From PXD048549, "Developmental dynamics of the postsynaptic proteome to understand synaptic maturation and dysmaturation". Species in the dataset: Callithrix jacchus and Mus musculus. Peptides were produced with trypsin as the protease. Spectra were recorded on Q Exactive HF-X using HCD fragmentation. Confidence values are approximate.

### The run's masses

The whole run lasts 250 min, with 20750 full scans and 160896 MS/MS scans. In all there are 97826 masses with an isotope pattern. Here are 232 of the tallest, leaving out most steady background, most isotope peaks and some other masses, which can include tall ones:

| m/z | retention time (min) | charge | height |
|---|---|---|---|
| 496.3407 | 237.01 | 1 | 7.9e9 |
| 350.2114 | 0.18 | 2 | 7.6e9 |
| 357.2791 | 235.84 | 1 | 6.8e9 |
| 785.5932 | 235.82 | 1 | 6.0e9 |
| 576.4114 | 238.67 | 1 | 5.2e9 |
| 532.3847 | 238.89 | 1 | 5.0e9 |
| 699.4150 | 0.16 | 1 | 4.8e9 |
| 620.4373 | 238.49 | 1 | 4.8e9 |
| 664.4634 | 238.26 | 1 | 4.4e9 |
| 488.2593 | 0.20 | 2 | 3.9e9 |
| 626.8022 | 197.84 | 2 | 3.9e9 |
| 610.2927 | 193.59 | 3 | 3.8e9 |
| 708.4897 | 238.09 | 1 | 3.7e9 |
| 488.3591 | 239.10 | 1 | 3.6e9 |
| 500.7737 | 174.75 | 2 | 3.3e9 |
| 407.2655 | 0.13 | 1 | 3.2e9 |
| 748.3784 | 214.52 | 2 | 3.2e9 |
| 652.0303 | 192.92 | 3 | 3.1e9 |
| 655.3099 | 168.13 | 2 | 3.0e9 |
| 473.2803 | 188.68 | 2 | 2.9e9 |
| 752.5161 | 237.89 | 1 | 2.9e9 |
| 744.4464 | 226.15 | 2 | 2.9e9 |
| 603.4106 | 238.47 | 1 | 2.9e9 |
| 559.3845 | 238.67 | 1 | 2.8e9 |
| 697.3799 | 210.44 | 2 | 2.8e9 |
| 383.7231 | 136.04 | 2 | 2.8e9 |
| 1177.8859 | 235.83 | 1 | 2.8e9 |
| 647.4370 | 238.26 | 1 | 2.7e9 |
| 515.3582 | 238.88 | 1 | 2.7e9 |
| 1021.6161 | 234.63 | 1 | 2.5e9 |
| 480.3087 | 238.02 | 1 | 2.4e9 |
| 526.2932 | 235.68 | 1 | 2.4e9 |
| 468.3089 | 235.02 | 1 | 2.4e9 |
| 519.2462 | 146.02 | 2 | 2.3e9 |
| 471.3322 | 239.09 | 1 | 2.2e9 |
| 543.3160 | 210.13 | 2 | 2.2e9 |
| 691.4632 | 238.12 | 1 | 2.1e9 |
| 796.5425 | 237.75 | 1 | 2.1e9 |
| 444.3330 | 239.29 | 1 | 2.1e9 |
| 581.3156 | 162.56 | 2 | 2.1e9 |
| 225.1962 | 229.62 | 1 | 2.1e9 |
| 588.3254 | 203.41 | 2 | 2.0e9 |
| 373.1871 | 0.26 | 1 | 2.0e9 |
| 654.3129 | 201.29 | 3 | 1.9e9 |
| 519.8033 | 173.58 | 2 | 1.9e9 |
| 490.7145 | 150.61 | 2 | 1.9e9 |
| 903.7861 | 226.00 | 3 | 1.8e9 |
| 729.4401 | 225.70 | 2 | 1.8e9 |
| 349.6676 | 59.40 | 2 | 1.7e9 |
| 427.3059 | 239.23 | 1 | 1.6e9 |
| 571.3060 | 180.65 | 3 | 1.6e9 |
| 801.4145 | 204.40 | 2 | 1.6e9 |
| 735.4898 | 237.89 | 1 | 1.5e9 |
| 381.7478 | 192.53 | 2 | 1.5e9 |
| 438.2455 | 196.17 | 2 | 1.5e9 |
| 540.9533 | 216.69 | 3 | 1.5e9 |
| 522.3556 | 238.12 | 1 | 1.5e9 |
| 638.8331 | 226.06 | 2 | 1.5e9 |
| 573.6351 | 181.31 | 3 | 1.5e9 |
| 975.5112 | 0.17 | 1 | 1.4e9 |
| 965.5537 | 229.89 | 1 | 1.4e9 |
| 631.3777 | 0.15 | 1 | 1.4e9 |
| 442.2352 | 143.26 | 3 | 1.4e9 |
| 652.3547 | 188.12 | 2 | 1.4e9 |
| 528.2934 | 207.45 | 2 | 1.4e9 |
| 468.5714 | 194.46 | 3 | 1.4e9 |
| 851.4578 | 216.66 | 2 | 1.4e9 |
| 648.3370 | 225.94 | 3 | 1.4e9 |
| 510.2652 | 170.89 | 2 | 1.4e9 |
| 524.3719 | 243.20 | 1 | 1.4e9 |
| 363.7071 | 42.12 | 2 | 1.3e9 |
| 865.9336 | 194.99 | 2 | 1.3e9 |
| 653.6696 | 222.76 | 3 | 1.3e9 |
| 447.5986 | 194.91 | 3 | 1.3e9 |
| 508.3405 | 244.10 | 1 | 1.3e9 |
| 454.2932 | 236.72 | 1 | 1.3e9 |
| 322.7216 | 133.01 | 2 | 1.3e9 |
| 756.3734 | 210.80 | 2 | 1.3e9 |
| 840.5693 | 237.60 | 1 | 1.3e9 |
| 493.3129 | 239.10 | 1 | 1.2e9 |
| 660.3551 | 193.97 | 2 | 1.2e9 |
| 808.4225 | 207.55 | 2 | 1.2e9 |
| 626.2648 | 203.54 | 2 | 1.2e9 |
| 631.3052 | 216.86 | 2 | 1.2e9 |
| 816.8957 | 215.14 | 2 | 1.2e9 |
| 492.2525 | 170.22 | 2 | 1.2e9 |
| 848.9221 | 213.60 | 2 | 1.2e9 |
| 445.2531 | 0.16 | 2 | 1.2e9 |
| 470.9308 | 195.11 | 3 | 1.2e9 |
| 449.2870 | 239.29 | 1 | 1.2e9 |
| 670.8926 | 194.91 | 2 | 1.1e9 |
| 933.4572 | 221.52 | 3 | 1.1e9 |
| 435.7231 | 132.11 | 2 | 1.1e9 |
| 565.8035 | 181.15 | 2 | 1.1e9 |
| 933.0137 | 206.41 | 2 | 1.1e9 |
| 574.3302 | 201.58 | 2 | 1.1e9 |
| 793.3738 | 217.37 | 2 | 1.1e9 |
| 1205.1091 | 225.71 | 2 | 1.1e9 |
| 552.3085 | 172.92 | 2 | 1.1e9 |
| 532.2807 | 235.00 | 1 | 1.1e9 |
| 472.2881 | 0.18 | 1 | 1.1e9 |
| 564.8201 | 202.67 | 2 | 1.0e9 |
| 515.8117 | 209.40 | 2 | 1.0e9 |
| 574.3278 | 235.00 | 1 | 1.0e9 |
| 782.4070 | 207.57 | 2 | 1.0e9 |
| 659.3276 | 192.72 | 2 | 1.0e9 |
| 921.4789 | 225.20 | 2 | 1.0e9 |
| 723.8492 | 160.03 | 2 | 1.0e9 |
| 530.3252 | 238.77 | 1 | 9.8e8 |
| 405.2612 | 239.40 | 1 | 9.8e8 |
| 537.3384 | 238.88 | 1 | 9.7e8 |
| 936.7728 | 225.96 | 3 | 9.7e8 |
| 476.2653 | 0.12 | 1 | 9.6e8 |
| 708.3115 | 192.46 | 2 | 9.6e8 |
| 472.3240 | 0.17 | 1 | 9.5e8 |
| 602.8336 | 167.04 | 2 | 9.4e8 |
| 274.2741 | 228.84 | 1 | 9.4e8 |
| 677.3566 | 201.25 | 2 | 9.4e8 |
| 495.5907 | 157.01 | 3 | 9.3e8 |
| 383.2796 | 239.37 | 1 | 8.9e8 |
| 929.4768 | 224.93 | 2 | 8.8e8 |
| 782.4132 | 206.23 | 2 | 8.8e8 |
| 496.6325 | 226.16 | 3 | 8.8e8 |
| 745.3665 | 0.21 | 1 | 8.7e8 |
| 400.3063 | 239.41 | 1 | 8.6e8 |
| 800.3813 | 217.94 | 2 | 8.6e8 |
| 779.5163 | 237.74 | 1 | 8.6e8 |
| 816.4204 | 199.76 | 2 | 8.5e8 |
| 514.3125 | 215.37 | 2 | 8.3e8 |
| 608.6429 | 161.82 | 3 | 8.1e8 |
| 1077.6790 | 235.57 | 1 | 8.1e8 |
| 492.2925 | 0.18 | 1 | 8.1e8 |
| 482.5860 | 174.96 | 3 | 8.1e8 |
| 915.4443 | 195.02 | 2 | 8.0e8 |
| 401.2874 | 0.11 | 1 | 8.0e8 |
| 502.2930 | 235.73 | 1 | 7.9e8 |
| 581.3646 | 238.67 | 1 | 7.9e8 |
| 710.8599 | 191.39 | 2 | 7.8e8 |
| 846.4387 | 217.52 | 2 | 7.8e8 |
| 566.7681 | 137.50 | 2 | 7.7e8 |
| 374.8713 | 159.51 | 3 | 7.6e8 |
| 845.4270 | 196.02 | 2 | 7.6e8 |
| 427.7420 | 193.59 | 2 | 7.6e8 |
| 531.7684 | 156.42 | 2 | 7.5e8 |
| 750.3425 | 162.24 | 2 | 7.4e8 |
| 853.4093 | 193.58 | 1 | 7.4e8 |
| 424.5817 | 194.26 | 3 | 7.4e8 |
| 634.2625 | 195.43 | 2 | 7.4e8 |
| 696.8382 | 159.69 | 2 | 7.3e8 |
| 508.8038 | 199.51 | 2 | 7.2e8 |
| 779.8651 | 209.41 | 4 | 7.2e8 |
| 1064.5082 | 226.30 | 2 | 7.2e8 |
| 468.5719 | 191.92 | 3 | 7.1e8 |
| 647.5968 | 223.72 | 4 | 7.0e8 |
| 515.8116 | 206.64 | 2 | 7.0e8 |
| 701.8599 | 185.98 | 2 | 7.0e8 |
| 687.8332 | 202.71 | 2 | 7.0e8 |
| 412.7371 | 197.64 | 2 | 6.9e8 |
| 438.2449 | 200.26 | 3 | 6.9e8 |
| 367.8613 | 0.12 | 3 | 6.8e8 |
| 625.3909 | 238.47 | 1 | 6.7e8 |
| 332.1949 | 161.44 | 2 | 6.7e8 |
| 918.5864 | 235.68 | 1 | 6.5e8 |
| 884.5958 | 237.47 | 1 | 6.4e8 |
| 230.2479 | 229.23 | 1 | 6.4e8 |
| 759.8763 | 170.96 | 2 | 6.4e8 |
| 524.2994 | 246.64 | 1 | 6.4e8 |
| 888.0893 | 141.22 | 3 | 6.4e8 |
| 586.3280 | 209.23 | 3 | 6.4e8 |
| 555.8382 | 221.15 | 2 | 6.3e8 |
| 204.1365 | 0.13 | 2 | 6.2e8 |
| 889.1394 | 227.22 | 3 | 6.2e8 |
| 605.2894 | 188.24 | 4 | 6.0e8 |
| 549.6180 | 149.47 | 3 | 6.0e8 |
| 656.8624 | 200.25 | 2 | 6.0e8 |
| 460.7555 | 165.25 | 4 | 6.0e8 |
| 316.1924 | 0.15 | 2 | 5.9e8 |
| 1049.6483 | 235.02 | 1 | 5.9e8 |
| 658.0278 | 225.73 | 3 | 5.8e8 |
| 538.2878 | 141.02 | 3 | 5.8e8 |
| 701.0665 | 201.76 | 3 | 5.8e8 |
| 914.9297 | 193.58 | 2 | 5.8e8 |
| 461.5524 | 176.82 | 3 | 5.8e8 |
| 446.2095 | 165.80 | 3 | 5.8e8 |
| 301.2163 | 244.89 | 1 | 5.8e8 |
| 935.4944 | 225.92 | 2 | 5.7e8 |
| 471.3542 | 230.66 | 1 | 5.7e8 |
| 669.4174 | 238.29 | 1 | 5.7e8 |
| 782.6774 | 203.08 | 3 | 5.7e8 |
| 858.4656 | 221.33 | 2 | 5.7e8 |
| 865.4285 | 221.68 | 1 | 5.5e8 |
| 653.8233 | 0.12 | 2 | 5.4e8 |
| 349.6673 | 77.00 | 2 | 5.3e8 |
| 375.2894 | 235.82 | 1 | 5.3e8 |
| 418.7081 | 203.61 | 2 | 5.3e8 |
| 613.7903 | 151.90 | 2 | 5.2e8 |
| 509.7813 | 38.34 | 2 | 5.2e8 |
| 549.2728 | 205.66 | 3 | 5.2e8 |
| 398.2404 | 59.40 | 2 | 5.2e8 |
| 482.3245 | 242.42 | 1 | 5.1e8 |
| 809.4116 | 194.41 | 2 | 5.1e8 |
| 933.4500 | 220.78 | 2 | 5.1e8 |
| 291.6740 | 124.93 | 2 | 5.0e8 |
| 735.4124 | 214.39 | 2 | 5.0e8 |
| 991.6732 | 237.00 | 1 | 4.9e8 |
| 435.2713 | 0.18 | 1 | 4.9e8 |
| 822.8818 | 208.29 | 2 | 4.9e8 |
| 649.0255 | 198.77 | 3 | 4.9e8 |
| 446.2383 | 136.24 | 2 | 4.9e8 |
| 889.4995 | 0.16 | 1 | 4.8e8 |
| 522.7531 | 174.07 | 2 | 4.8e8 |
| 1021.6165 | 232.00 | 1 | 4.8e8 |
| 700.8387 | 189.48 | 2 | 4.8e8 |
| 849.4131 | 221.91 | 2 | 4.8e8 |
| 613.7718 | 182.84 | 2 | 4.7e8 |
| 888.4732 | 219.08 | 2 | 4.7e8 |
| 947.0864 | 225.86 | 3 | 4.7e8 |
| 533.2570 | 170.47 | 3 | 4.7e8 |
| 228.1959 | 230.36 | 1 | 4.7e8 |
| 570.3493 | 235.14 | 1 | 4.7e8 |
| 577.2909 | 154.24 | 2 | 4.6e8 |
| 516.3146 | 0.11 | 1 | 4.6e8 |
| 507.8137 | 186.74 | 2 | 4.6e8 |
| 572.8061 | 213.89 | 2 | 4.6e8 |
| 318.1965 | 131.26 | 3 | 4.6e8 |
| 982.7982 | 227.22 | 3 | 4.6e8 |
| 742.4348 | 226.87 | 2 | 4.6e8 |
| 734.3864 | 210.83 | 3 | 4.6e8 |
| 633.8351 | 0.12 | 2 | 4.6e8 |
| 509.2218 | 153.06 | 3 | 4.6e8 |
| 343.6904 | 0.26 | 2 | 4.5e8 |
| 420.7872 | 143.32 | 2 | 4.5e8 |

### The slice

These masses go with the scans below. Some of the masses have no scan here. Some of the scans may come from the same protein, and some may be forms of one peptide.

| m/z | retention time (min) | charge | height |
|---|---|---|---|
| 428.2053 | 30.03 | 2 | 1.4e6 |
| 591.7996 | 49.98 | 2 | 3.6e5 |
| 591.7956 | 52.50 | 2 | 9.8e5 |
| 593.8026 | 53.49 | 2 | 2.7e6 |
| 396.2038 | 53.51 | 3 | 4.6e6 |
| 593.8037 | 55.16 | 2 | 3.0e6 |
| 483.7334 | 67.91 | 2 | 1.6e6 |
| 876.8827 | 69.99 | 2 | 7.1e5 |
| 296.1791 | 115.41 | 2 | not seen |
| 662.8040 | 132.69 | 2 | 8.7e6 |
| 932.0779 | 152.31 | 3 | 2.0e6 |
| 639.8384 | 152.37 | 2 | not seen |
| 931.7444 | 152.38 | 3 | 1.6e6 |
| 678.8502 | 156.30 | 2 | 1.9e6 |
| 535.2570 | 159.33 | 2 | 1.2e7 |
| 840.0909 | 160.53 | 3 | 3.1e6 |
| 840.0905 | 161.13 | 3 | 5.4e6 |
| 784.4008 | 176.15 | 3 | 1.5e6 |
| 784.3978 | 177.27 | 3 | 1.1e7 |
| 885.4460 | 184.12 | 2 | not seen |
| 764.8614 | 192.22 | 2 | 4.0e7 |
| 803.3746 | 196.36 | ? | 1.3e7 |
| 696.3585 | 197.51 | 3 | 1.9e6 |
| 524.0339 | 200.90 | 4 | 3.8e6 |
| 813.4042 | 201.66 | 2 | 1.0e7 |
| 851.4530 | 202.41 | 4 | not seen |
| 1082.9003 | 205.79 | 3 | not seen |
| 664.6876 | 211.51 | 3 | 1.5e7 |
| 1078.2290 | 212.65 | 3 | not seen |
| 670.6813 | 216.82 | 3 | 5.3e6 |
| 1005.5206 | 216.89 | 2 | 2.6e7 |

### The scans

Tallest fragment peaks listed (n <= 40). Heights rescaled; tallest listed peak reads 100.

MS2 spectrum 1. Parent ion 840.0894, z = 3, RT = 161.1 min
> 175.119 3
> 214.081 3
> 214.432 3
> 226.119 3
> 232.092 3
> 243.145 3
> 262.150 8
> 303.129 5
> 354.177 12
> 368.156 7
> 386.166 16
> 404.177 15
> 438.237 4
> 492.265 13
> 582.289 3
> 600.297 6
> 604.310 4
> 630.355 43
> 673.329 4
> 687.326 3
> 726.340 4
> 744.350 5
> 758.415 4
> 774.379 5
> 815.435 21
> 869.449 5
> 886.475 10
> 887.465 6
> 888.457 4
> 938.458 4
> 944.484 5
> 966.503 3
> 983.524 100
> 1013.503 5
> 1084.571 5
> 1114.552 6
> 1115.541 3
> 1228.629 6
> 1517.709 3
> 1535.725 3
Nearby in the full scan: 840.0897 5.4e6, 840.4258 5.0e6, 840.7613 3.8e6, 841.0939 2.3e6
Fragment assignments:
y1: 175.119
b3-H2O: 214.081
int QP: 226.119
b3: 232.092
y2: 262.150
b4: 303.129
int PAGQ: 354.177
b5-H2O: 386.166
b5: 404.177
int PVSGP: 438.237
y10++: 492.265
b7-H2O: 582.289
b7: 600.297
y6: 630.355
b8: 687.326
b9-H2O: 726.340
b9: 744.350
y7: 758.415
y8: 815.435
y9-NH3: 869.449
y9: 886.475
b11: 938.458
y10-NH3: 966.503
y10: 983.524
y11: 1084.571
b13-H2O: 1114.552
y13: 1228.629
b18-H2O: 1517.709
b18: 1535.725
Putative IDs:
1. SSGATPVSGPPPPSAGSTPAGQPTAVSR (prob. 99%)

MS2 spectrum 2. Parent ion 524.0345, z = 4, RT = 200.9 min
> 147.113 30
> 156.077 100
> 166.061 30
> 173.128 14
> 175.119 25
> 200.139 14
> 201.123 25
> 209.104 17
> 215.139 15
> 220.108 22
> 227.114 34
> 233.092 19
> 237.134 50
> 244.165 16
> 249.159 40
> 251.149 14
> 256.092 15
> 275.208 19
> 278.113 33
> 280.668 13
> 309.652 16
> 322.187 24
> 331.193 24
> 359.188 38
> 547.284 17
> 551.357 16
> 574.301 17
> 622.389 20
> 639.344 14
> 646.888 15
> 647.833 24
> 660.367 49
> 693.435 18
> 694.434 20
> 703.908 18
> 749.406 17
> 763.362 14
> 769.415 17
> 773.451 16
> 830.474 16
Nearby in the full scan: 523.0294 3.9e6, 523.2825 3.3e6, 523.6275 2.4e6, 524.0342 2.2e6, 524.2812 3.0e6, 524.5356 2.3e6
Fragment assignments:
y1: 156.077
y2-H2O: 209.104
y2: 227.114
b2: 237.134
y3-H2O: 322.187
y6++: 331.193
b6++: 359.188
y12++: 639.344
Putative IDs:
1. VHITHEVSSLDTLHALIAH (prob. 90%)

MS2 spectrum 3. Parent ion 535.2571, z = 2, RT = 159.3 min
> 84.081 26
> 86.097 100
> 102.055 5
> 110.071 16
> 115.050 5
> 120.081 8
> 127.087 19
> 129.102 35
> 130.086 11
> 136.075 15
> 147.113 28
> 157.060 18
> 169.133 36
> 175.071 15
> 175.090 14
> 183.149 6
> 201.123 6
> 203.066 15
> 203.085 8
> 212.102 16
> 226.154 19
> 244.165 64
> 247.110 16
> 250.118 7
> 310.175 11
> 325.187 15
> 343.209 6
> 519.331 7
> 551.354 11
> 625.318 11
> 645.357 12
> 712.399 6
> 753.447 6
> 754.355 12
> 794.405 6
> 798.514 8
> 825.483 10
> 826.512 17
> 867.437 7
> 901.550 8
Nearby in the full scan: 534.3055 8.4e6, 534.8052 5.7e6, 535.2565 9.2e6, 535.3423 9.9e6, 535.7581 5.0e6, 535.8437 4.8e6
Fragment assignments:
imm(K-NH3): 84.081
imm(L/I): 86.097
imm(E): 102.055
y1-H2O: 129.102
y1-NH3: 130.086
imm(Y): 136.075
y1: 147.113
a2: 175.071
b2: 203.066
y2: 310.175
y5: 625.318
y6: 754.355
y7: 867.437
Putative IDs:
1. SDLEDSLYK (prob. 99%)

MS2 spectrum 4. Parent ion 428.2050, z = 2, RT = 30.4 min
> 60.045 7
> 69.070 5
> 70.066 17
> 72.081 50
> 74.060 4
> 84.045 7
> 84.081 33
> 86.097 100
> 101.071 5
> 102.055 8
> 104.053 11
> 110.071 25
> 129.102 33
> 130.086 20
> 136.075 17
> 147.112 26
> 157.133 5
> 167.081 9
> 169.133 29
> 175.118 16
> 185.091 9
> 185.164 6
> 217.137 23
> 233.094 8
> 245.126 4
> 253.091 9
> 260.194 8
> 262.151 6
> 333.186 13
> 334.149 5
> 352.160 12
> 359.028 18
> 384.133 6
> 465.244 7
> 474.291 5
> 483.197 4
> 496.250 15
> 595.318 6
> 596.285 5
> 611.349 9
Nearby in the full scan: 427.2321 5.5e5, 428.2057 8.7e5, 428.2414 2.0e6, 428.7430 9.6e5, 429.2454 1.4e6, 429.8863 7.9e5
Fragment assignments:
imm(S): 60.045
imm(V): 72.081
imm(E-H2O): 84.045
a1: 102.055
imm(M): 104.053
imm(Y): 136.075
y1: 175.118
a2: 233.094
y2-NH3: 245.126
y2: 262.151
y3: 333.186
y4: 496.250
y5: 595.318
Putative IDs:
1. EMVYASR (prob. 99%)

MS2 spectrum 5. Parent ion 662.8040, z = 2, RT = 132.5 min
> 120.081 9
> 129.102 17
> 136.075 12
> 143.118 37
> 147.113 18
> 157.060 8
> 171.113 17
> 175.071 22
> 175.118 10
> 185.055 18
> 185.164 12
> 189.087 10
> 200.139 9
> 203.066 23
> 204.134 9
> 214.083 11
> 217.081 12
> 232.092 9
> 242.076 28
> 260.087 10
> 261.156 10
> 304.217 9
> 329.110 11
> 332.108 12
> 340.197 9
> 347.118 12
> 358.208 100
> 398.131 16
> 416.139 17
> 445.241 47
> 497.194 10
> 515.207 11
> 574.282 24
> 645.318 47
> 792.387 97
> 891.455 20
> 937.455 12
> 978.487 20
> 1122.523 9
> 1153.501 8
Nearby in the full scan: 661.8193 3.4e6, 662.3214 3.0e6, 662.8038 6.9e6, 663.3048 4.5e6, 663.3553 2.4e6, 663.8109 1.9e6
Fragment assignments:
imm(F): 120.081
y1-H2O: 129.102
y1: 147.113
a2: 175.071
b2-H2O: 185.055
int ES-CO: 189.087
b2: 203.066
y2: 204.134
int ES: 217.081
a3: 232.092
b3-H2O: 242.076
b3: 260.087
y3: 261.156
b4-H2O: 329.110
y4-H2O: 340.197
b4: 347.118
y4: 358.208
b5-H2O: 416.139
y5: 445.241
b6-H2O: 515.207
y6: 574.282
y7: 645.318
y8: 792.387
y9: 891.455
y10: 978.487
Putative IDs:
1. DSGSSVFAESPGGK (prob. 99%)

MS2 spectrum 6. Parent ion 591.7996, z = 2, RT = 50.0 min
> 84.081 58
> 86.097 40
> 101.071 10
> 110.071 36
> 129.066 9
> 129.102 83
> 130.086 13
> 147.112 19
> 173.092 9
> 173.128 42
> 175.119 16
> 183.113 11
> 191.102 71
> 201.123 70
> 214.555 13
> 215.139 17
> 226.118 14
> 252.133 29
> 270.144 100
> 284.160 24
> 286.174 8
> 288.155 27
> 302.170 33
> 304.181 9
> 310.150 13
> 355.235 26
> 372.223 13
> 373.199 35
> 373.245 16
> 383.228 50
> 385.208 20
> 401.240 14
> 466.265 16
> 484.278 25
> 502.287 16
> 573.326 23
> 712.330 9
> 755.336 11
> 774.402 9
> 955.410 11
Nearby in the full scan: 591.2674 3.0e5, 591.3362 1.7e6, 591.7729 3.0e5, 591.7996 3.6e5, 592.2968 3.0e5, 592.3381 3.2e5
Fragment assignments:
imm(K-NH3): 84.081
y1-H2O: 129.102
y1-NH3: 130.086
y1: 147.112
y8: 955.410
Putative IDs:
1. KVMAETDFNK (prob. 60%)

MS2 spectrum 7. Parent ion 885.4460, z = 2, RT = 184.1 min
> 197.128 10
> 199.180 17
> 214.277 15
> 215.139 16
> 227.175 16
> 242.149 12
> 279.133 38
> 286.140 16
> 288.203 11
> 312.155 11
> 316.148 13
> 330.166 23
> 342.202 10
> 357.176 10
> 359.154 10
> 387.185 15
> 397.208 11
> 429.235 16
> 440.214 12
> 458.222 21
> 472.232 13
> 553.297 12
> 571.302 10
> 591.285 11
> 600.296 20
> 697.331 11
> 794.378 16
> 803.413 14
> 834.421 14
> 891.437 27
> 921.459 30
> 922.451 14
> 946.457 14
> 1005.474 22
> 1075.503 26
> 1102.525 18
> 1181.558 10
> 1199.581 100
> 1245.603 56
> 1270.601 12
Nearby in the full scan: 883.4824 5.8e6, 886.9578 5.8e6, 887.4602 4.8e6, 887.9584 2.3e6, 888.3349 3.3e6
Fragment assignments:
b2-H2O: 197.128
b2: 215.139
int VAA: 242.149
y2: 279.133
int DVA: 286.140
b3-H2O: 312.155
int TDV: 316.148
b3: 330.166
int DVAA: 357.176
int TDVA: 387.185
b4: 429.235
b6-H2O: 553.297
b6: 571.302
y12-H2O++: 591.285
y12++: 600.296
y6: 697.331
y7: 794.378
y8: 891.437
y10: 1005.474
y11: 1102.525
y12-H2O: 1181.558
y12: 1199.581
y13: 1270.601
Putative IDs:
1. LTDVAAPPGGPPPPHSPY (prob. 99%)

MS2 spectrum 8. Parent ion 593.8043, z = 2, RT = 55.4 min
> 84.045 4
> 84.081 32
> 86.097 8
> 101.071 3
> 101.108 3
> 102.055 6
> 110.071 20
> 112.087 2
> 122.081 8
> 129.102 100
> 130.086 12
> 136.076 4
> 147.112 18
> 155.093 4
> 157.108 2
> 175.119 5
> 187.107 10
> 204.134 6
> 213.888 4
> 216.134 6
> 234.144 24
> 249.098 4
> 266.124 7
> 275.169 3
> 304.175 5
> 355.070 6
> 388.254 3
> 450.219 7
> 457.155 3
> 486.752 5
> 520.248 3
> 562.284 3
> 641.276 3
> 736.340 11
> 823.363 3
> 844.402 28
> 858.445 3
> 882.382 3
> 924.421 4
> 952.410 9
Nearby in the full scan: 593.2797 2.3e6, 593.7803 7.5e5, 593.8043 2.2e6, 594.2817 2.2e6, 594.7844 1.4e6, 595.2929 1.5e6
Fragment assignments:
imm(E-H2O): 84.045
imm(K-NH3): 84.081
imm(L/I): 86.097
imm(K): 101.108
imm(E): 102.055
y1-H2O: 129.102
y1-NH3: 130.086
y1: 147.112
a2: 187.107
y2: 204.134
y3: 275.169
y4: 388.254
int PDED: 457.155
y9++: 486.752
int PDEDLA: 641.276
y8: 844.402
Putative IDs:
1. DVKPDEDLAGK (prob. 99%)

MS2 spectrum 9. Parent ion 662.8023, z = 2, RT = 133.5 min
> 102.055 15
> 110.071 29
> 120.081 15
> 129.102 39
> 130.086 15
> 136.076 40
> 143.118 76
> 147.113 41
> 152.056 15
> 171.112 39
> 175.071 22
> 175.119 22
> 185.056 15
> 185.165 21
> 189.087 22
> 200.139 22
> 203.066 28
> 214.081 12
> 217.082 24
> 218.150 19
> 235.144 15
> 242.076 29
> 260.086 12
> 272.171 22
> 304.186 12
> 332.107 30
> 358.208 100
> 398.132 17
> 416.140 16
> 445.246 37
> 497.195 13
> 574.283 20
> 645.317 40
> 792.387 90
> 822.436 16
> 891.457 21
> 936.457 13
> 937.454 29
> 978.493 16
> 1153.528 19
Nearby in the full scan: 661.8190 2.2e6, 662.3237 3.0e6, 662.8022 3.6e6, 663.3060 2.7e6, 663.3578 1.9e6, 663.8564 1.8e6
Same precursor as scan 5. The peaks in common include scan 5's b3, y1, y4, y6, y7, y8, y9 and y10.
Fragment assignments:
imm(E): 102.055
imm(F): 120.081
y1-H2O: 129.102
y1-NH3: 130.086
y1: 147.113
a2: 175.071
b2-H2O: 185.056
int ES-CO: 189.087
b2: 203.066
int ES: 217.082
b3-H2O: 242.076
b3: 260.086
y4: 358.208
b5-H2O: 416.140
y6: 574.283
y7: 645.317
y8: 792.387
y9: 891.457
y10: 978.493
Putative IDs:
1. DSGSSVFAESPGGK (prob. 99%)

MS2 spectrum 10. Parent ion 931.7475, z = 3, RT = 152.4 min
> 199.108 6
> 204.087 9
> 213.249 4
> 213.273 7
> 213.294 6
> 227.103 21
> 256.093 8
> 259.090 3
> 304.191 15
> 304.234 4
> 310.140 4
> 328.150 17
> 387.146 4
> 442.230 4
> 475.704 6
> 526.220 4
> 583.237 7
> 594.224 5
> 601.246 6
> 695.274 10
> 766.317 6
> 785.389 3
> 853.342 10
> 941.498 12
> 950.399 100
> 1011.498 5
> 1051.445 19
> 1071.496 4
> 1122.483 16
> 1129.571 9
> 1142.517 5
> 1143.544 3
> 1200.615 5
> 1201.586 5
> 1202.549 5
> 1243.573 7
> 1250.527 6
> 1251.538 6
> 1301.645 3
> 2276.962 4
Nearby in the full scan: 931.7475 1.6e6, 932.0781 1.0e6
Fragment assignments:
int TP: 199.108
int EP: 227.103
b3-H2O: 256.093
int PET-H2O: 310.140
int PET: 328.150
int PSEK: 442.230
y10++: 475.704
y11++: 526.220
b6-H2O: 583.237
y6: 594.224
b6: 601.246
y7: 695.274
y8: 766.317
y9: 853.342
y10: 950.399
y11: 1051.445
y12: 1122.483
y25-H2O++: 1202.549
y14: 1250.527
y26-NH3++: 1251.538
Putative IDs:
1. GSEPETPSEKIEGSNGAATPSATC[+58.0055]GSGGR at M+1 (prob. 70%)
2. GSEPETPSEKIEGSN[+0.9840]GAATPSATC[+58.0055]GSGGR (prob. 20%)
Deamidation and a 13C precursor both add about 1 Da.

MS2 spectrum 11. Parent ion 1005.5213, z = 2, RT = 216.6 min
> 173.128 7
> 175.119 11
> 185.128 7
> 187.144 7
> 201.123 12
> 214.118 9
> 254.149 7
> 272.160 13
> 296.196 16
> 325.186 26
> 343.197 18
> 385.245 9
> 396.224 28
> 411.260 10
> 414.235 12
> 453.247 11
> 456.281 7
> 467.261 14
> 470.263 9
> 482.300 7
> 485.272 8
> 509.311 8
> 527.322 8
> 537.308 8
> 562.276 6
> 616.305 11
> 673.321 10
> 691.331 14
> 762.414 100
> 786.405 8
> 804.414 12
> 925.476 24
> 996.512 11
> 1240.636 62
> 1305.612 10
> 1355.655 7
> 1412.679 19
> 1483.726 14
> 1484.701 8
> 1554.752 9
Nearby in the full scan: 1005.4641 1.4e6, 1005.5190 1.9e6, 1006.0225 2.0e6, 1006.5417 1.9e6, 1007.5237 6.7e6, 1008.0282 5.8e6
Fragment assignments:
a2: 173.128
int LA: 185.128
b2: 201.123
int AAA: 214.118
int SLA-H2O: 254.149
int SLA: 272.160
b3-H2O: 296.196
int SLAA: 343.197
b4: 385.245
int PGAGGL: 453.247
b5: 456.281
b6-H2O: 509.311
b6: 527.322
y5: 537.308
y8: 762.414
y9: 925.476
y10: 996.512
y12: 1240.636
y13: 1355.655
y14: 1412.679
y15: 1483.726
y16: 1554.752
Putative IDs:
1. LSLAAAAGDPFAYPGAGGLYK (prob. 99%)

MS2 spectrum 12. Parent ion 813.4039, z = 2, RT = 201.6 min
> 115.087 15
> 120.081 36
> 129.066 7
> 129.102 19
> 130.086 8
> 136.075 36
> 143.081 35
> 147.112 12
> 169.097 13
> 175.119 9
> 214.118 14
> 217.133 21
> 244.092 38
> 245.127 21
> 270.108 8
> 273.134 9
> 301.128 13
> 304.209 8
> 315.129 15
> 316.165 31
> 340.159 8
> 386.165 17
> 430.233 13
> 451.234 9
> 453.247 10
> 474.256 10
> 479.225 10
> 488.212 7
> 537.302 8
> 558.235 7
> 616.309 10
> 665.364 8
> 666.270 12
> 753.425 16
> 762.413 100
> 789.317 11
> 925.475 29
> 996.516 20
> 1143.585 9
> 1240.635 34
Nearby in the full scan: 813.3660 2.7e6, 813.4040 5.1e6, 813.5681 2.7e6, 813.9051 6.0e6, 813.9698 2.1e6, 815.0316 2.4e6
Compared with scan 11, this peptide measures about 384.23 Da lighter. The peaks in common include scan 11's y5, y8, y9, y10 and y12. Moved by the same mass: scan 11's b6 to 143.081 (b2 here).
Fragment assignments:
a2: 115.087
imm(F): 120.081
int AG: 129.066
y1-H2O: 129.102
y1-NH3: 130.086
imm(Y): 136.075
b2: 143.081
y1: 147.112
b3: 214.118
int PF-CO: 217.133
int AGD: 244.092
int PF: 245.127
int GDP: 270.108
int AAGD: 315.129
int PFA: 316.165
int PGAGG: 340.159
b5: 386.165
int PGAGGL: 453.247
int PFAY: 479.225
y5: 537.302
y7: 665.364
y8: 762.413
y9: 925.475
y10: 996.516
y11: 1143.585
y12: 1240.635
Putative IDs:
1. AAAGDPFAYPGAGGLYK (prob. 99%)

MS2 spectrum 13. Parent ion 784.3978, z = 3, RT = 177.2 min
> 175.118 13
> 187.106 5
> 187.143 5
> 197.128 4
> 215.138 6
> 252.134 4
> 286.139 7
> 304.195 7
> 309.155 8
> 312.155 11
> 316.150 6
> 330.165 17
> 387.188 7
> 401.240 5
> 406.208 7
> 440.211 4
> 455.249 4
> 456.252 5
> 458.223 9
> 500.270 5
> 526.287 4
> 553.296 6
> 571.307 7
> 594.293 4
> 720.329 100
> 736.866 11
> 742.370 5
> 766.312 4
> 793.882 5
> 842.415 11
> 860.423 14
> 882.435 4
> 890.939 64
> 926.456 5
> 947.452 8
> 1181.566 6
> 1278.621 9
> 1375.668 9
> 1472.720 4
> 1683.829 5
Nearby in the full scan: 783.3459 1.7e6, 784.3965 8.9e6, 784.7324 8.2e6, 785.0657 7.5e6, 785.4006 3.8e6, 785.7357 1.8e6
Against scan 7, the neutral mass is about 581.29 Da heavier. Recurring here: that scan's b2, b3 and b6. Shifted by that mass: that scan's y2 to 860.423 (y8 here), y6 to 1278.621 (y12 here), y7 to 1375.668 (y13 here), y8 to 1472.720 (y14 here), y11 to 1683.829 (y17 here).
Fragment assignments:
y1: 175.118
a2: 187.143
b2-H2O: 197.128
b2: 215.138
int PPG: 252.134
int DVA: 286.139
int PPGG: 309.155
b3-H2O: 312.155
int TDV: 316.150
b3: 330.165
int TDVA: 387.188
int PPGGP: 406.208
y4: 456.252
b5: 500.270
b6-H2O: 553.296
b6: 571.307
y14++: 736.866
y16++: 793.882
y17++: 842.415
y8: 860.423
y18-NH3++: 882.435
y18++: 890.939
y19++: 926.456
y9: 947.452
y11: 1181.566
y12: 1278.621
y13: 1375.668
y14: 1472.720
y17: 1683.829
Putative IDs:
1. LTDVAAPPGGPPPPHSPYSGPPSR (prob. 99%)

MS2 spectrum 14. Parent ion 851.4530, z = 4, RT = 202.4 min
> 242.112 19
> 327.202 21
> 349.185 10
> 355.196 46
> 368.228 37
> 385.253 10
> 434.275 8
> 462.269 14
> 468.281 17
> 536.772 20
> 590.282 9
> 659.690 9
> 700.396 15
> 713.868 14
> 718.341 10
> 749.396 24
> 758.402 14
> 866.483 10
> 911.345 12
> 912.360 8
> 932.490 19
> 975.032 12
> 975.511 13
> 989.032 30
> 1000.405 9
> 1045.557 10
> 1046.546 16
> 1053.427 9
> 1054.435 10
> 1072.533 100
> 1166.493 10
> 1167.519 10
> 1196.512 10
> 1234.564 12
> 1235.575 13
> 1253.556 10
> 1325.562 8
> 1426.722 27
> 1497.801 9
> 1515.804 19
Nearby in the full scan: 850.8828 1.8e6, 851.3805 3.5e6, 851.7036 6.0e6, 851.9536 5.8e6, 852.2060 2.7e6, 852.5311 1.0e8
Fragment assignments:
int GSP: 242.112
int PPPG: 349.185
int GLPS: 355.196
int PPPGL: 462.269
y11++: 536.772
y6: 590.282
b20+++: 659.690
y15++: 713.868
y7: 718.341
b15-H2O++: 749.396
b15++: 758.402
b8: 866.483
b19++: 932.490
b20++: 989.032
y11: 1072.533
y15: 1426.722
b15-H2O: 1497.801
b15: 1515.804
Putative IDs:
1. RLNNLSPAPHLASGSPPPGLPSGLPSGLQSGSPSR (prob. 60%)

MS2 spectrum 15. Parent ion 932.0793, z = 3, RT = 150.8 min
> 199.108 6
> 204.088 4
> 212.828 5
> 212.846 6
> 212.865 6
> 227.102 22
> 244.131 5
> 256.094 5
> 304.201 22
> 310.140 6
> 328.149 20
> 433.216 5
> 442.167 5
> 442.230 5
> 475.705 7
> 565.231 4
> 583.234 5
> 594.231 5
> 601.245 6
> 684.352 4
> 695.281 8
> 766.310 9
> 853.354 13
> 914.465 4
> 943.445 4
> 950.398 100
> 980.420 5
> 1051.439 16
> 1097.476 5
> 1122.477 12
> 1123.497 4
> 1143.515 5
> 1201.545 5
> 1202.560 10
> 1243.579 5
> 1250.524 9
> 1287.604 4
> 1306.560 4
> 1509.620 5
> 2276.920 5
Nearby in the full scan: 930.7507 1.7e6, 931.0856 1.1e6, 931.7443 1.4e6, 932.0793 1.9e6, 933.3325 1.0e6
Fragment assignments:
int TP: 199.108
int EP: 227.102
b3-H2O: 256.094
int PET-H2O: 310.140
int PET: 328.149
y5: 433.216
int PSEK: 442.230
y10++: 475.705
b6-H2O: 583.234
y6: 594.231
b6: 601.245
int PSEKIE: 684.352
y7: 695.281
y8: 766.310
y9: 853.354
y10: 950.398
y11: 1051.439
y12: 1122.477
y14: 1250.524
y17: 1509.620
Putative IDs:
1. GSEPETPSEKIEGSN[+0.9840]GAATPSATC[+58.0055]GSGGR at M+1 (prob. 90%)

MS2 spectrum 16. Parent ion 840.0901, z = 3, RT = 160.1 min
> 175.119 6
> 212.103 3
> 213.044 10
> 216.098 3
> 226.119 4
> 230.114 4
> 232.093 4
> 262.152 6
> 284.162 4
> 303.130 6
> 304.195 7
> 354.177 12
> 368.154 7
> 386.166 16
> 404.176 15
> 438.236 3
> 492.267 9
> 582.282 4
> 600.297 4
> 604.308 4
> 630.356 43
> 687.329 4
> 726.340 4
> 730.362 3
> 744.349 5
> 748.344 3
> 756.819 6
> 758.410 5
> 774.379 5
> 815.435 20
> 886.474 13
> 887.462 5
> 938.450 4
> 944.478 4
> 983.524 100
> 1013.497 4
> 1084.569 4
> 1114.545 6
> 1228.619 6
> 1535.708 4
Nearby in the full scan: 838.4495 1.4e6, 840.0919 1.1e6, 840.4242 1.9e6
Same precursor as scan 1. Recurring here: scan 1's y6, y7, y8, y9, y10, y10++, y11 and y13.
Fragment assignments:
y1: 175.119
int GAT-H2O: 212.103
int SGA: 216.098
int QP: 226.119
int GAT: 230.114
b3: 232.093
y2: 262.152
int PVS: 284.162
b4: 303.130
int PAGQ: 354.177
b5-H2O: 386.166
b5: 404.176
int PVSGP: 438.236
y10++: 492.267
b7-H2O: 582.282
b7: 600.297
y6: 630.356
b8: 687.329
b9-H2O: 726.340
b9: 744.349
y7: 758.410
y8: 815.435
y9: 886.474
b11: 938.450
y10: 983.524
y11: 1084.569
b13-H2O: 1114.545
y13: 1228.619
b18: 1535.708
Putative IDs:
1. SSGATPVSGPPPPSAGSTPAGQPTAVSR (prob. 99%)

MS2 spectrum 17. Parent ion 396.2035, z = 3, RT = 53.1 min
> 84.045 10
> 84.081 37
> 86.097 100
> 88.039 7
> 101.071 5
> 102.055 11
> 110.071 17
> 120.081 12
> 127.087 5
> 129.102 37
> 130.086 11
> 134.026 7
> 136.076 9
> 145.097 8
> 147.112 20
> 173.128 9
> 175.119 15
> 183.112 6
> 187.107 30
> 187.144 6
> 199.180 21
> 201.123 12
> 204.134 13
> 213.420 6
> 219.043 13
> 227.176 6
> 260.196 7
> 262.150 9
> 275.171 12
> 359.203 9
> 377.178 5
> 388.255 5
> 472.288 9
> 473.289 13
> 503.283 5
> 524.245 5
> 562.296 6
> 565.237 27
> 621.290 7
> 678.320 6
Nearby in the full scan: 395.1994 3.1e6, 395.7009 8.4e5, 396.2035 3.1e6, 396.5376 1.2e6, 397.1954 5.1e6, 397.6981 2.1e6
Same neutral mass as scan 8, in a different charge state, but 2 min earlier. The peaks in common include scan 8's y1, y2, y3 and y4.
Fragment assignments:
imm(E-H2O): 84.045
imm(K-NH3): 84.081
imm(L/I): 86.097
a1: 88.039
imm(E): 102.055
y1-H2O: 129.102
y1-NH3: 130.086
y1: 147.112
a2: 187.107
y2: 204.134
y3: 275.171
y4: 388.255
y5: 503.283
Putative IDs:
1. DVKPDEDLAGK (prob. 99%)

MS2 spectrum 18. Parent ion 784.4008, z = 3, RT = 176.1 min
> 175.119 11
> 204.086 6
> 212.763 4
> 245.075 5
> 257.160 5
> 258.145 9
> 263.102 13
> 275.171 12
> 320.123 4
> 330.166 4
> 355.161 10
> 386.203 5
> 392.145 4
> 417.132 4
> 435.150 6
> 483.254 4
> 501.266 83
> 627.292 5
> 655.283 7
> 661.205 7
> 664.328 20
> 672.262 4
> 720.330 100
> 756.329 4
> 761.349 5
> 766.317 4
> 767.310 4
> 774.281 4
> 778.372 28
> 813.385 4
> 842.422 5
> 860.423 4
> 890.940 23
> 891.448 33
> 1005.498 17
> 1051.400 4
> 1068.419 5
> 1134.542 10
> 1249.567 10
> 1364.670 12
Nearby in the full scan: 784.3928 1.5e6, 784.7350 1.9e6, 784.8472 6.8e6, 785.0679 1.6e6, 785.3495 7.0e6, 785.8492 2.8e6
The same precursor as scan 13. Recurring here: scan 13's b3, y1, y8, y17++ and y18++.
Fragment assignments:
y1: 175.119
b3: 330.166
y17++: 842.422
y8: 860.423
y18++: 890.940
y18++ 13C: 891.448
Putative IDs:
1. LTDVAAPPGGPPPPHSPYSGPPSR (prob. 60%)
Further peaks fit a co-eluting peptide: GDFDENLNYPEQK (2+), giving y2 275.171, b3 320.123, b4 435.150, y4 501.266, y5 664.328, y6 778.372, y8 1005.498, y9 1134.542, y10 1249.567

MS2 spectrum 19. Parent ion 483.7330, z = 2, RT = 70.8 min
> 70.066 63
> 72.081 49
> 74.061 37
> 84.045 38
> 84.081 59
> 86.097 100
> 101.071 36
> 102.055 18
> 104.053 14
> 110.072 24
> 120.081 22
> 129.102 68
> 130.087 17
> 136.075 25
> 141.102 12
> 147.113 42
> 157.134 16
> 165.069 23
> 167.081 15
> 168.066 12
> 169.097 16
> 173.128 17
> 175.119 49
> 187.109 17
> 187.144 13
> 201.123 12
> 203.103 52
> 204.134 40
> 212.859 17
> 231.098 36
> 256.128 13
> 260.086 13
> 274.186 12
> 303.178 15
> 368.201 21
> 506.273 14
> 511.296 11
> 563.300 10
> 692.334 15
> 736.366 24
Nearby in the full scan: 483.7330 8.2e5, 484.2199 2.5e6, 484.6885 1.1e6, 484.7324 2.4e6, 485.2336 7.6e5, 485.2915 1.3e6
Fragment assignments:
a1: 74.061
imm(E-H2O): 84.045
imm(L/I): 86.097
imm(E): 102.055
imm(M): 104.053
y1: 175.119
a2: 203.103
b2: 231.098
y4: 506.273
y6: 736.366
Putative IDs:
1. TETELSMR (prob. 90%)

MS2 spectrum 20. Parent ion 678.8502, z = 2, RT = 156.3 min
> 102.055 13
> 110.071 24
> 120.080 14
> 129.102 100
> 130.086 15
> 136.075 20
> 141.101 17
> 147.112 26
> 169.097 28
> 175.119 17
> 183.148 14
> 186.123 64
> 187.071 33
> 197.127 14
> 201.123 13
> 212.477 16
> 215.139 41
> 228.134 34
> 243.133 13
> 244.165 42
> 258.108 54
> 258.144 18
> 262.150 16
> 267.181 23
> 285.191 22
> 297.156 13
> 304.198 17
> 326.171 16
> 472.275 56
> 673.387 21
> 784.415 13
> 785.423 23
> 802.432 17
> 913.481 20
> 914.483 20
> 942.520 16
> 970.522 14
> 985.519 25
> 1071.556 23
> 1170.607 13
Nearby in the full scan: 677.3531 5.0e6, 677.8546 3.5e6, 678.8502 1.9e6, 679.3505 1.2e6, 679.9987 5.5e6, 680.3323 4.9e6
Fragment assignments:
a1: 102.055
y1-H2O: 129.102
y1-NH3: 130.086
y1: 147.112
a2: 215.139
b2: 243.133
y2: 244.165
int AEG: 258.108
int LSG: 258.144
y7: 673.387
y8-H2O: 784.415
y8: 802.432
y10: 970.522
Putative IDs:
1. ELSGPAEGASLTPK (prob. 90%)

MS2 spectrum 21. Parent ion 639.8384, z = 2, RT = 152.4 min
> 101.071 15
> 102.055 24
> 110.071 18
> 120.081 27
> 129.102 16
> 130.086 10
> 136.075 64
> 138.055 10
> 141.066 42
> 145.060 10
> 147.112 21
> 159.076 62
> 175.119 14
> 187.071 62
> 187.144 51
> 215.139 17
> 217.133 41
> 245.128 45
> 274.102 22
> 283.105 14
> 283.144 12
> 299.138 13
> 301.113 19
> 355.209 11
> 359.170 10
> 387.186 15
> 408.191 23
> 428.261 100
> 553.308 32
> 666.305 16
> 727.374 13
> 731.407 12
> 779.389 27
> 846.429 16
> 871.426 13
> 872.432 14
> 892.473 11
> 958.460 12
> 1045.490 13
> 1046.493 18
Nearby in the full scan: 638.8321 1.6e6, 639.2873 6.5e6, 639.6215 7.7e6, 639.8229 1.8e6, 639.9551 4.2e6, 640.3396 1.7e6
Fragment assignments:
imm(E): 102.055
y1-H2O: 129.102
y1-NH3: 130.086
y1: 147.112
b3: 387.186
y5: 666.305
y6: 779.389
y7: 892.473
Putative IDs:
1. KEEILDEM[+15.9949]KK (prob. 50%)

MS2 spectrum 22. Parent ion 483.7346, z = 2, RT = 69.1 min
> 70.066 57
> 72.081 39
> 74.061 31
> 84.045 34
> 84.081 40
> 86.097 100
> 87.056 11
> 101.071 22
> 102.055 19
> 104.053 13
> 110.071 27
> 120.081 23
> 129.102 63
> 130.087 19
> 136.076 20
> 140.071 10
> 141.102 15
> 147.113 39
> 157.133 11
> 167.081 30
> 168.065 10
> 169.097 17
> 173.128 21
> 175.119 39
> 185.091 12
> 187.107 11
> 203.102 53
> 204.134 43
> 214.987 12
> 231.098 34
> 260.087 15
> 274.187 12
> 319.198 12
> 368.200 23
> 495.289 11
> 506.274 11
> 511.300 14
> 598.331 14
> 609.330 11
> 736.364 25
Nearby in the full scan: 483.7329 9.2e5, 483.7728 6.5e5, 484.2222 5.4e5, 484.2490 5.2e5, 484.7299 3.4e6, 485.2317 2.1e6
Same precursor as scan 19, but 2 min earlier. Recurring here: scan 19's b2, y1, y4 and y6.
Fragment assignments:
a1: 74.061
imm(E-H2O): 84.045
imm(L/I): 86.097
imm(E): 102.055
imm(M): 104.053
y1: 175.119
a2: 203.102
b2: 231.098
y4: 506.274
y6: 736.364
Putative IDs:
1. TETELSMR (prob. 85%)

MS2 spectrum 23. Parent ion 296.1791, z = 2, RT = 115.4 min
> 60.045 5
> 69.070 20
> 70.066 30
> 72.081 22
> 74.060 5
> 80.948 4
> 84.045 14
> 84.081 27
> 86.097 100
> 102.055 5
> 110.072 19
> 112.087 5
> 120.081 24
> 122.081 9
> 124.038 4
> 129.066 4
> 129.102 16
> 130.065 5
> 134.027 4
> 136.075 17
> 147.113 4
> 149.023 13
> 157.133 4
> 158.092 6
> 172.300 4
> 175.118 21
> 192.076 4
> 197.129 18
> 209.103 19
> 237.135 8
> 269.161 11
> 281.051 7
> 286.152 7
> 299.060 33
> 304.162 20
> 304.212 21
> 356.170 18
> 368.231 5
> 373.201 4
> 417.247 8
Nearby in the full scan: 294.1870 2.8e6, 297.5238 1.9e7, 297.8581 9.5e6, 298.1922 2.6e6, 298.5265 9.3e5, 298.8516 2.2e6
Fragment assignments: no ion series assigned
Putative IDs: unidentified

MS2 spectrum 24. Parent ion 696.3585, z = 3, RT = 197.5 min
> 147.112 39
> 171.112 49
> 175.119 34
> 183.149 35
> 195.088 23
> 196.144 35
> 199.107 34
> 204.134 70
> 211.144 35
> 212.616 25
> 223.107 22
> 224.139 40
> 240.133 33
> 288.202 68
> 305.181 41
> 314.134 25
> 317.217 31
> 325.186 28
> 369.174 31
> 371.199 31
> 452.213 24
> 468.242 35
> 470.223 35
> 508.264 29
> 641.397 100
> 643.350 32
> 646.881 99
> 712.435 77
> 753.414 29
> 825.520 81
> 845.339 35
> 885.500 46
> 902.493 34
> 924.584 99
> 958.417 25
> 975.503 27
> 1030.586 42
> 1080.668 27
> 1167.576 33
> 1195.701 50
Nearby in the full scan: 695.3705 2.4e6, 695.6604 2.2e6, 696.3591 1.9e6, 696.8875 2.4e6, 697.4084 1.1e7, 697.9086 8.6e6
Fragment assignments: no ion series assigned
Putative IDs: unidentified

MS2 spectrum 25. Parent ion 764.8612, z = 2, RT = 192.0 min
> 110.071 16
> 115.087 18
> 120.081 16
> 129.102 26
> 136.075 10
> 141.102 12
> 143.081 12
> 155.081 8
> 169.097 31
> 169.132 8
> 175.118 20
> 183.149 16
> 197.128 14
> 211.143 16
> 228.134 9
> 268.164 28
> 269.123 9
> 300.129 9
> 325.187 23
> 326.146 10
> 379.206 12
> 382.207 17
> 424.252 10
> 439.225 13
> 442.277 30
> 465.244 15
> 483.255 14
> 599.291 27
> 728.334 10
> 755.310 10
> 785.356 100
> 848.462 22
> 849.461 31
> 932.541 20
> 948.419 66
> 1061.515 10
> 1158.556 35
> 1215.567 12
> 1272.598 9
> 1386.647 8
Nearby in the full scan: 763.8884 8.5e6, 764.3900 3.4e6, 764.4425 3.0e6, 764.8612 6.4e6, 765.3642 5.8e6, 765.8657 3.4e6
Fragment assignments:
a2: 115.087
imm(F): 120.081
imm(Y): 136.075
b2: 143.081
int GP: 155.081
y1: 175.118
int PL-CO: 183.149
int PL: 211.143
int GPL: 268.164
int GGGP: 269.123
int GGPL: 325.187
y3: 379.206
y5: 599.291
y6: 728.334
y7: 785.356
y8: 948.419
y10: 1158.556
y11: 1215.567
y12: 1272.598
y14: 1386.647
Putative IDs:
1. AAGGGGPLYGEGYGFR (prob. 99%)

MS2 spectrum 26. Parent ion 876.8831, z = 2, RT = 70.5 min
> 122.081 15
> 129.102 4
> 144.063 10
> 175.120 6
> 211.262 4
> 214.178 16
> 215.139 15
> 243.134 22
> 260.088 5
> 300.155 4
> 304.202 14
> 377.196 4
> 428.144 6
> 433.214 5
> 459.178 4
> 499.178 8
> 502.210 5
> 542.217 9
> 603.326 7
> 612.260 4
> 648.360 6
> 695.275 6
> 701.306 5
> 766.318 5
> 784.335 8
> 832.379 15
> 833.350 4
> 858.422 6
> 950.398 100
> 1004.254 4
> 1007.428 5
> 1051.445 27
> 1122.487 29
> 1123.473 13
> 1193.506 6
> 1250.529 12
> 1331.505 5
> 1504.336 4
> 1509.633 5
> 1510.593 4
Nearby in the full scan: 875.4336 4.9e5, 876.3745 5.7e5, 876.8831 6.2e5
Fragment assignments:
y1: 175.120
a2: 215.139
b2: 243.134
int GSN[+0.9840]: 260.088
b3: 300.155
y5: 433.214
b5: 502.210
b6-NH3: 542.217
b7-H2O: 612.260
y7: 695.275
b8: 701.306
y8: 766.318
b9-H2O: 784.335
y10: 950.398
y11: 1051.445
y12: 1122.487
y13: 1193.506
y14: 1250.529
y17: 1509.633
Putative IDs:
1. IEGSN[+0.9840]GAATPSATC[+58.0055]GSGGR at M+1 (prob. 90%)

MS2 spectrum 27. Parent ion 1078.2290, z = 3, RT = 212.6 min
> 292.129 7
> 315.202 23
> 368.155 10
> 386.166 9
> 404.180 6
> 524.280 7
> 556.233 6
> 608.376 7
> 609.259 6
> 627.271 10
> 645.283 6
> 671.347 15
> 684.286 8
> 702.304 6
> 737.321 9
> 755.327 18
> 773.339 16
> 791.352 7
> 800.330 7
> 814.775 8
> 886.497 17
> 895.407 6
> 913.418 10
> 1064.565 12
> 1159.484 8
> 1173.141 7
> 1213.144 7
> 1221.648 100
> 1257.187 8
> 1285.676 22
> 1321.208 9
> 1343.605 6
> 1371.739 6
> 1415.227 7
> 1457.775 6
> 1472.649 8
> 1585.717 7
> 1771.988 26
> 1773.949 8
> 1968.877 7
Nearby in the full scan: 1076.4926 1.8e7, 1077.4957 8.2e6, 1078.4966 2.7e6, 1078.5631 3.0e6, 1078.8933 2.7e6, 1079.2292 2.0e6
Fragment assignments:
y3: 315.202
b5-H2O: 386.166
b5: 404.180
y6: 608.376
b8-H2O: 645.283
b9-H2O: 702.304
b10-H2O: 773.339
b10: 791.352
y18++: 886.497
y23++: 1173.141
y24-NH3++: 1213.144
y24++: 1221.648
y25++: 1257.187
y26++: 1285.676
y27++: 1321.208
y28++: 1371.739
y29++: 1415.227
y18: 1771.988
Putative IDs:
1. STGSASTAGAPPSELFPGPGERPLVGFGPPVPAK (prob. 90%)

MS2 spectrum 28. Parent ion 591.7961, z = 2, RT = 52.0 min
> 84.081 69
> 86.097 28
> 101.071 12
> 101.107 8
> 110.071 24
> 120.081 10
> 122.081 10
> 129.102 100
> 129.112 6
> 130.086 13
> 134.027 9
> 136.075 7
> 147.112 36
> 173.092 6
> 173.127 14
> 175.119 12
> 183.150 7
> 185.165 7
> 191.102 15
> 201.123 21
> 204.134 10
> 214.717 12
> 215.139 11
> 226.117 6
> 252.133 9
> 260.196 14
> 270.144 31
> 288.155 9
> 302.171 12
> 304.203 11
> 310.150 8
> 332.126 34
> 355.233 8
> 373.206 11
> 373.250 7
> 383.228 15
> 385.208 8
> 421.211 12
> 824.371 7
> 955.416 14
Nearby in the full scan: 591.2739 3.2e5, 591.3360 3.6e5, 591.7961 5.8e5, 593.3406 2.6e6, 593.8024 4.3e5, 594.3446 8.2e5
Fragment assignments:
imm(K-NH3): 84.081
a1: 101.107
imm(F): 120.081
y1-H2O: 129.102
y1-NH3: 130.086
y1: 147.112
y7: 824.371
y8: 955.416
Putative IDs:
1. KVMAETDFNK (prob. 90%)

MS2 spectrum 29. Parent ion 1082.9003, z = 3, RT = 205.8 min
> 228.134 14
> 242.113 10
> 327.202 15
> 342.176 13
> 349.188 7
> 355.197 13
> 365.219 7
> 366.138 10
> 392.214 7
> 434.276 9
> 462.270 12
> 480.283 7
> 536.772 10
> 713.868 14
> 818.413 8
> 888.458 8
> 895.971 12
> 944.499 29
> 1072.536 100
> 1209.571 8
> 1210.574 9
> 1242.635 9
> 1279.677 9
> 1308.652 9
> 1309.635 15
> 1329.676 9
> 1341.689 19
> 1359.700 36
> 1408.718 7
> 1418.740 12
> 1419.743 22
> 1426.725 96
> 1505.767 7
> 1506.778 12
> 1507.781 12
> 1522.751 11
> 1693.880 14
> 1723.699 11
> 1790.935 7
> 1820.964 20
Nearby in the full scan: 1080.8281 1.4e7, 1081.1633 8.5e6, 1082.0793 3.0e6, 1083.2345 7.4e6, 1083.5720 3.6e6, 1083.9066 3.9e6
Fragment assignments:
b2: 228.134
int GSP: 242.113
b3: 342.176
int PPPG: 349.188
int GLPS: 355.197
int PPGL: 365.219
int PPPGL: 462.270
y11++: 536.772
y15++: 713.868
y9: 888.458
y19++: 895.971
b9: 944.499
y11: 1072.536
y13: 1242.635
y14: 1329.676
b14-H2O: 1341.689
b14: 1359.700
y15-H2O: 1408.718
y15: 1426.725
y18: 1693.880
y19: 1790.935
b19: 1820.964
Putative IDs:
1. LNNLSPAPHLASGSPPPGLPSGLPSGLQSGSPSR (prob. 90%)

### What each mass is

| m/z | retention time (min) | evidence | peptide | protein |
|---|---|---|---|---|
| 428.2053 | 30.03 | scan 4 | EMVYASR | SRCIN1 |
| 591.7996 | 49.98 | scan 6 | KVMAETDFNK (uncertain) | SRCIN1, if the peptide is right |
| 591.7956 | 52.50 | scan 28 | KVMAETDFNK | SRCIN1 |
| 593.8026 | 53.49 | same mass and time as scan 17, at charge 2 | DVKPDEDLAGK | SRCIN1 |
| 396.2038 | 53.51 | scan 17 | DVKPDEDLAGK | SRCIN1 |
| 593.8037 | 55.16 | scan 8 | DVKPDEDLAGK | SRCIN1 |
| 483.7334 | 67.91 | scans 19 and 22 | TETELSMR | SRCIN1 |
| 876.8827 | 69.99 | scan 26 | IEGSN[+0.9840]GAATPSATC[+58.0055]GSGGR at M+1 | SRCIN1 |
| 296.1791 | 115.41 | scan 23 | not assigned | - |
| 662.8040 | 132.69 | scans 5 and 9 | DSGSSVFAESPGGK | SRCIN1 |
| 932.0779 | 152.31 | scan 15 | GSEPETPSEKIEGSN[+0.9840]GAATPSATC[+58.0055]GSGGR at M+1 | SRCIN1 |
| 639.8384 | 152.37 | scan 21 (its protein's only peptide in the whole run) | KEEILDEM[+15.9949]KK (uncertain) | Rbm46, if the peptide is right (rests on one peptide) |
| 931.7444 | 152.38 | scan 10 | GSEPETPSEKIEGSNGAATPSATC[+58.0055]GSGGR at M+1 (uncertain) | SRCIN1 |
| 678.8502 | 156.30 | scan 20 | ELSGPAEGASLTPK | SRCIN1 |
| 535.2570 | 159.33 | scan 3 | SDLEDSLYK | SRCIN1 |
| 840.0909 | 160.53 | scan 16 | SSGATPVSGPPPPSAGSTPAGQPTAVSR | SRCIN1 |
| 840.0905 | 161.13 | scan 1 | SSGATPVSGPPPPSAGSTPAGQPTAVSR | SRCIN1 |
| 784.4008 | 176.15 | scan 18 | LTDVAAPPGGPPPPHSPYSGPPSR (uncertain) | SRCIN1, if the peptide is right |
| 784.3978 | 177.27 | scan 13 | LTDVAAPPGGPPPPHSPYSGPPSR | SRCIN1 |
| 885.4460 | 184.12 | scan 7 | LTDVAAPPGGPPPPHSPY | SRCIN1 |
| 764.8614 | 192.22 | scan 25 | AAGGGGPLYGEGYGFR | SRCIN1 |
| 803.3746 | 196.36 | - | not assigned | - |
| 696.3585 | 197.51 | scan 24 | not assigned | - |
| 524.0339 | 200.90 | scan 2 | VHITHEVSSLDTLHALIAH | SRCIN1 |
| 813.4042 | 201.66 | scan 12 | AAAGDPFAYPGAGGLYK | SRCIN1 |
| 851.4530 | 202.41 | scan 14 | RLNNLSPAPHLASGSPPPGLPSGLPSGLQSGSPSR (uncertain) | SRCIN1, if the peptide is right |
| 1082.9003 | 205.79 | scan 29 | LNNLSPAPHLASGSPPPGLPSGLPSGLQSGSPSR | SRCIN1 |
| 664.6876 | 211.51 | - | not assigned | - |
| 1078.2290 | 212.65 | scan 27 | STGSASTAGAPPSELFPGPGERPLVGFGPPVPAK | SRCIN1 |
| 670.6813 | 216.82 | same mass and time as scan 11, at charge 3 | LSLAAAAGDPFAYPGAGGLYK | SRCIN1 |
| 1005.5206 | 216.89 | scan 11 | LSLAAAAGDPFAYPGAGGLYK | SRCIN1 |

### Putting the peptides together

- Scans 1, 2, 3, 4, 5, 7, 8, 9, 10, 11, 12, 13, 15, 16, 17, 19, 20, 22, 25, 26, 27, 28 and 29: 18 peptides of SRC kinase signaling inhibitor 1 (SRCIN1, F7FFT2). These scans cover residues 228-246, 314-320, 328-361, 407-417, 442-462, 479-503, 512-535, 546-559, 562-595, 624-680, 722-729, 880-889 and 906-919 of its 1216 residues. Scans 6, 14 and 18 may belong here too.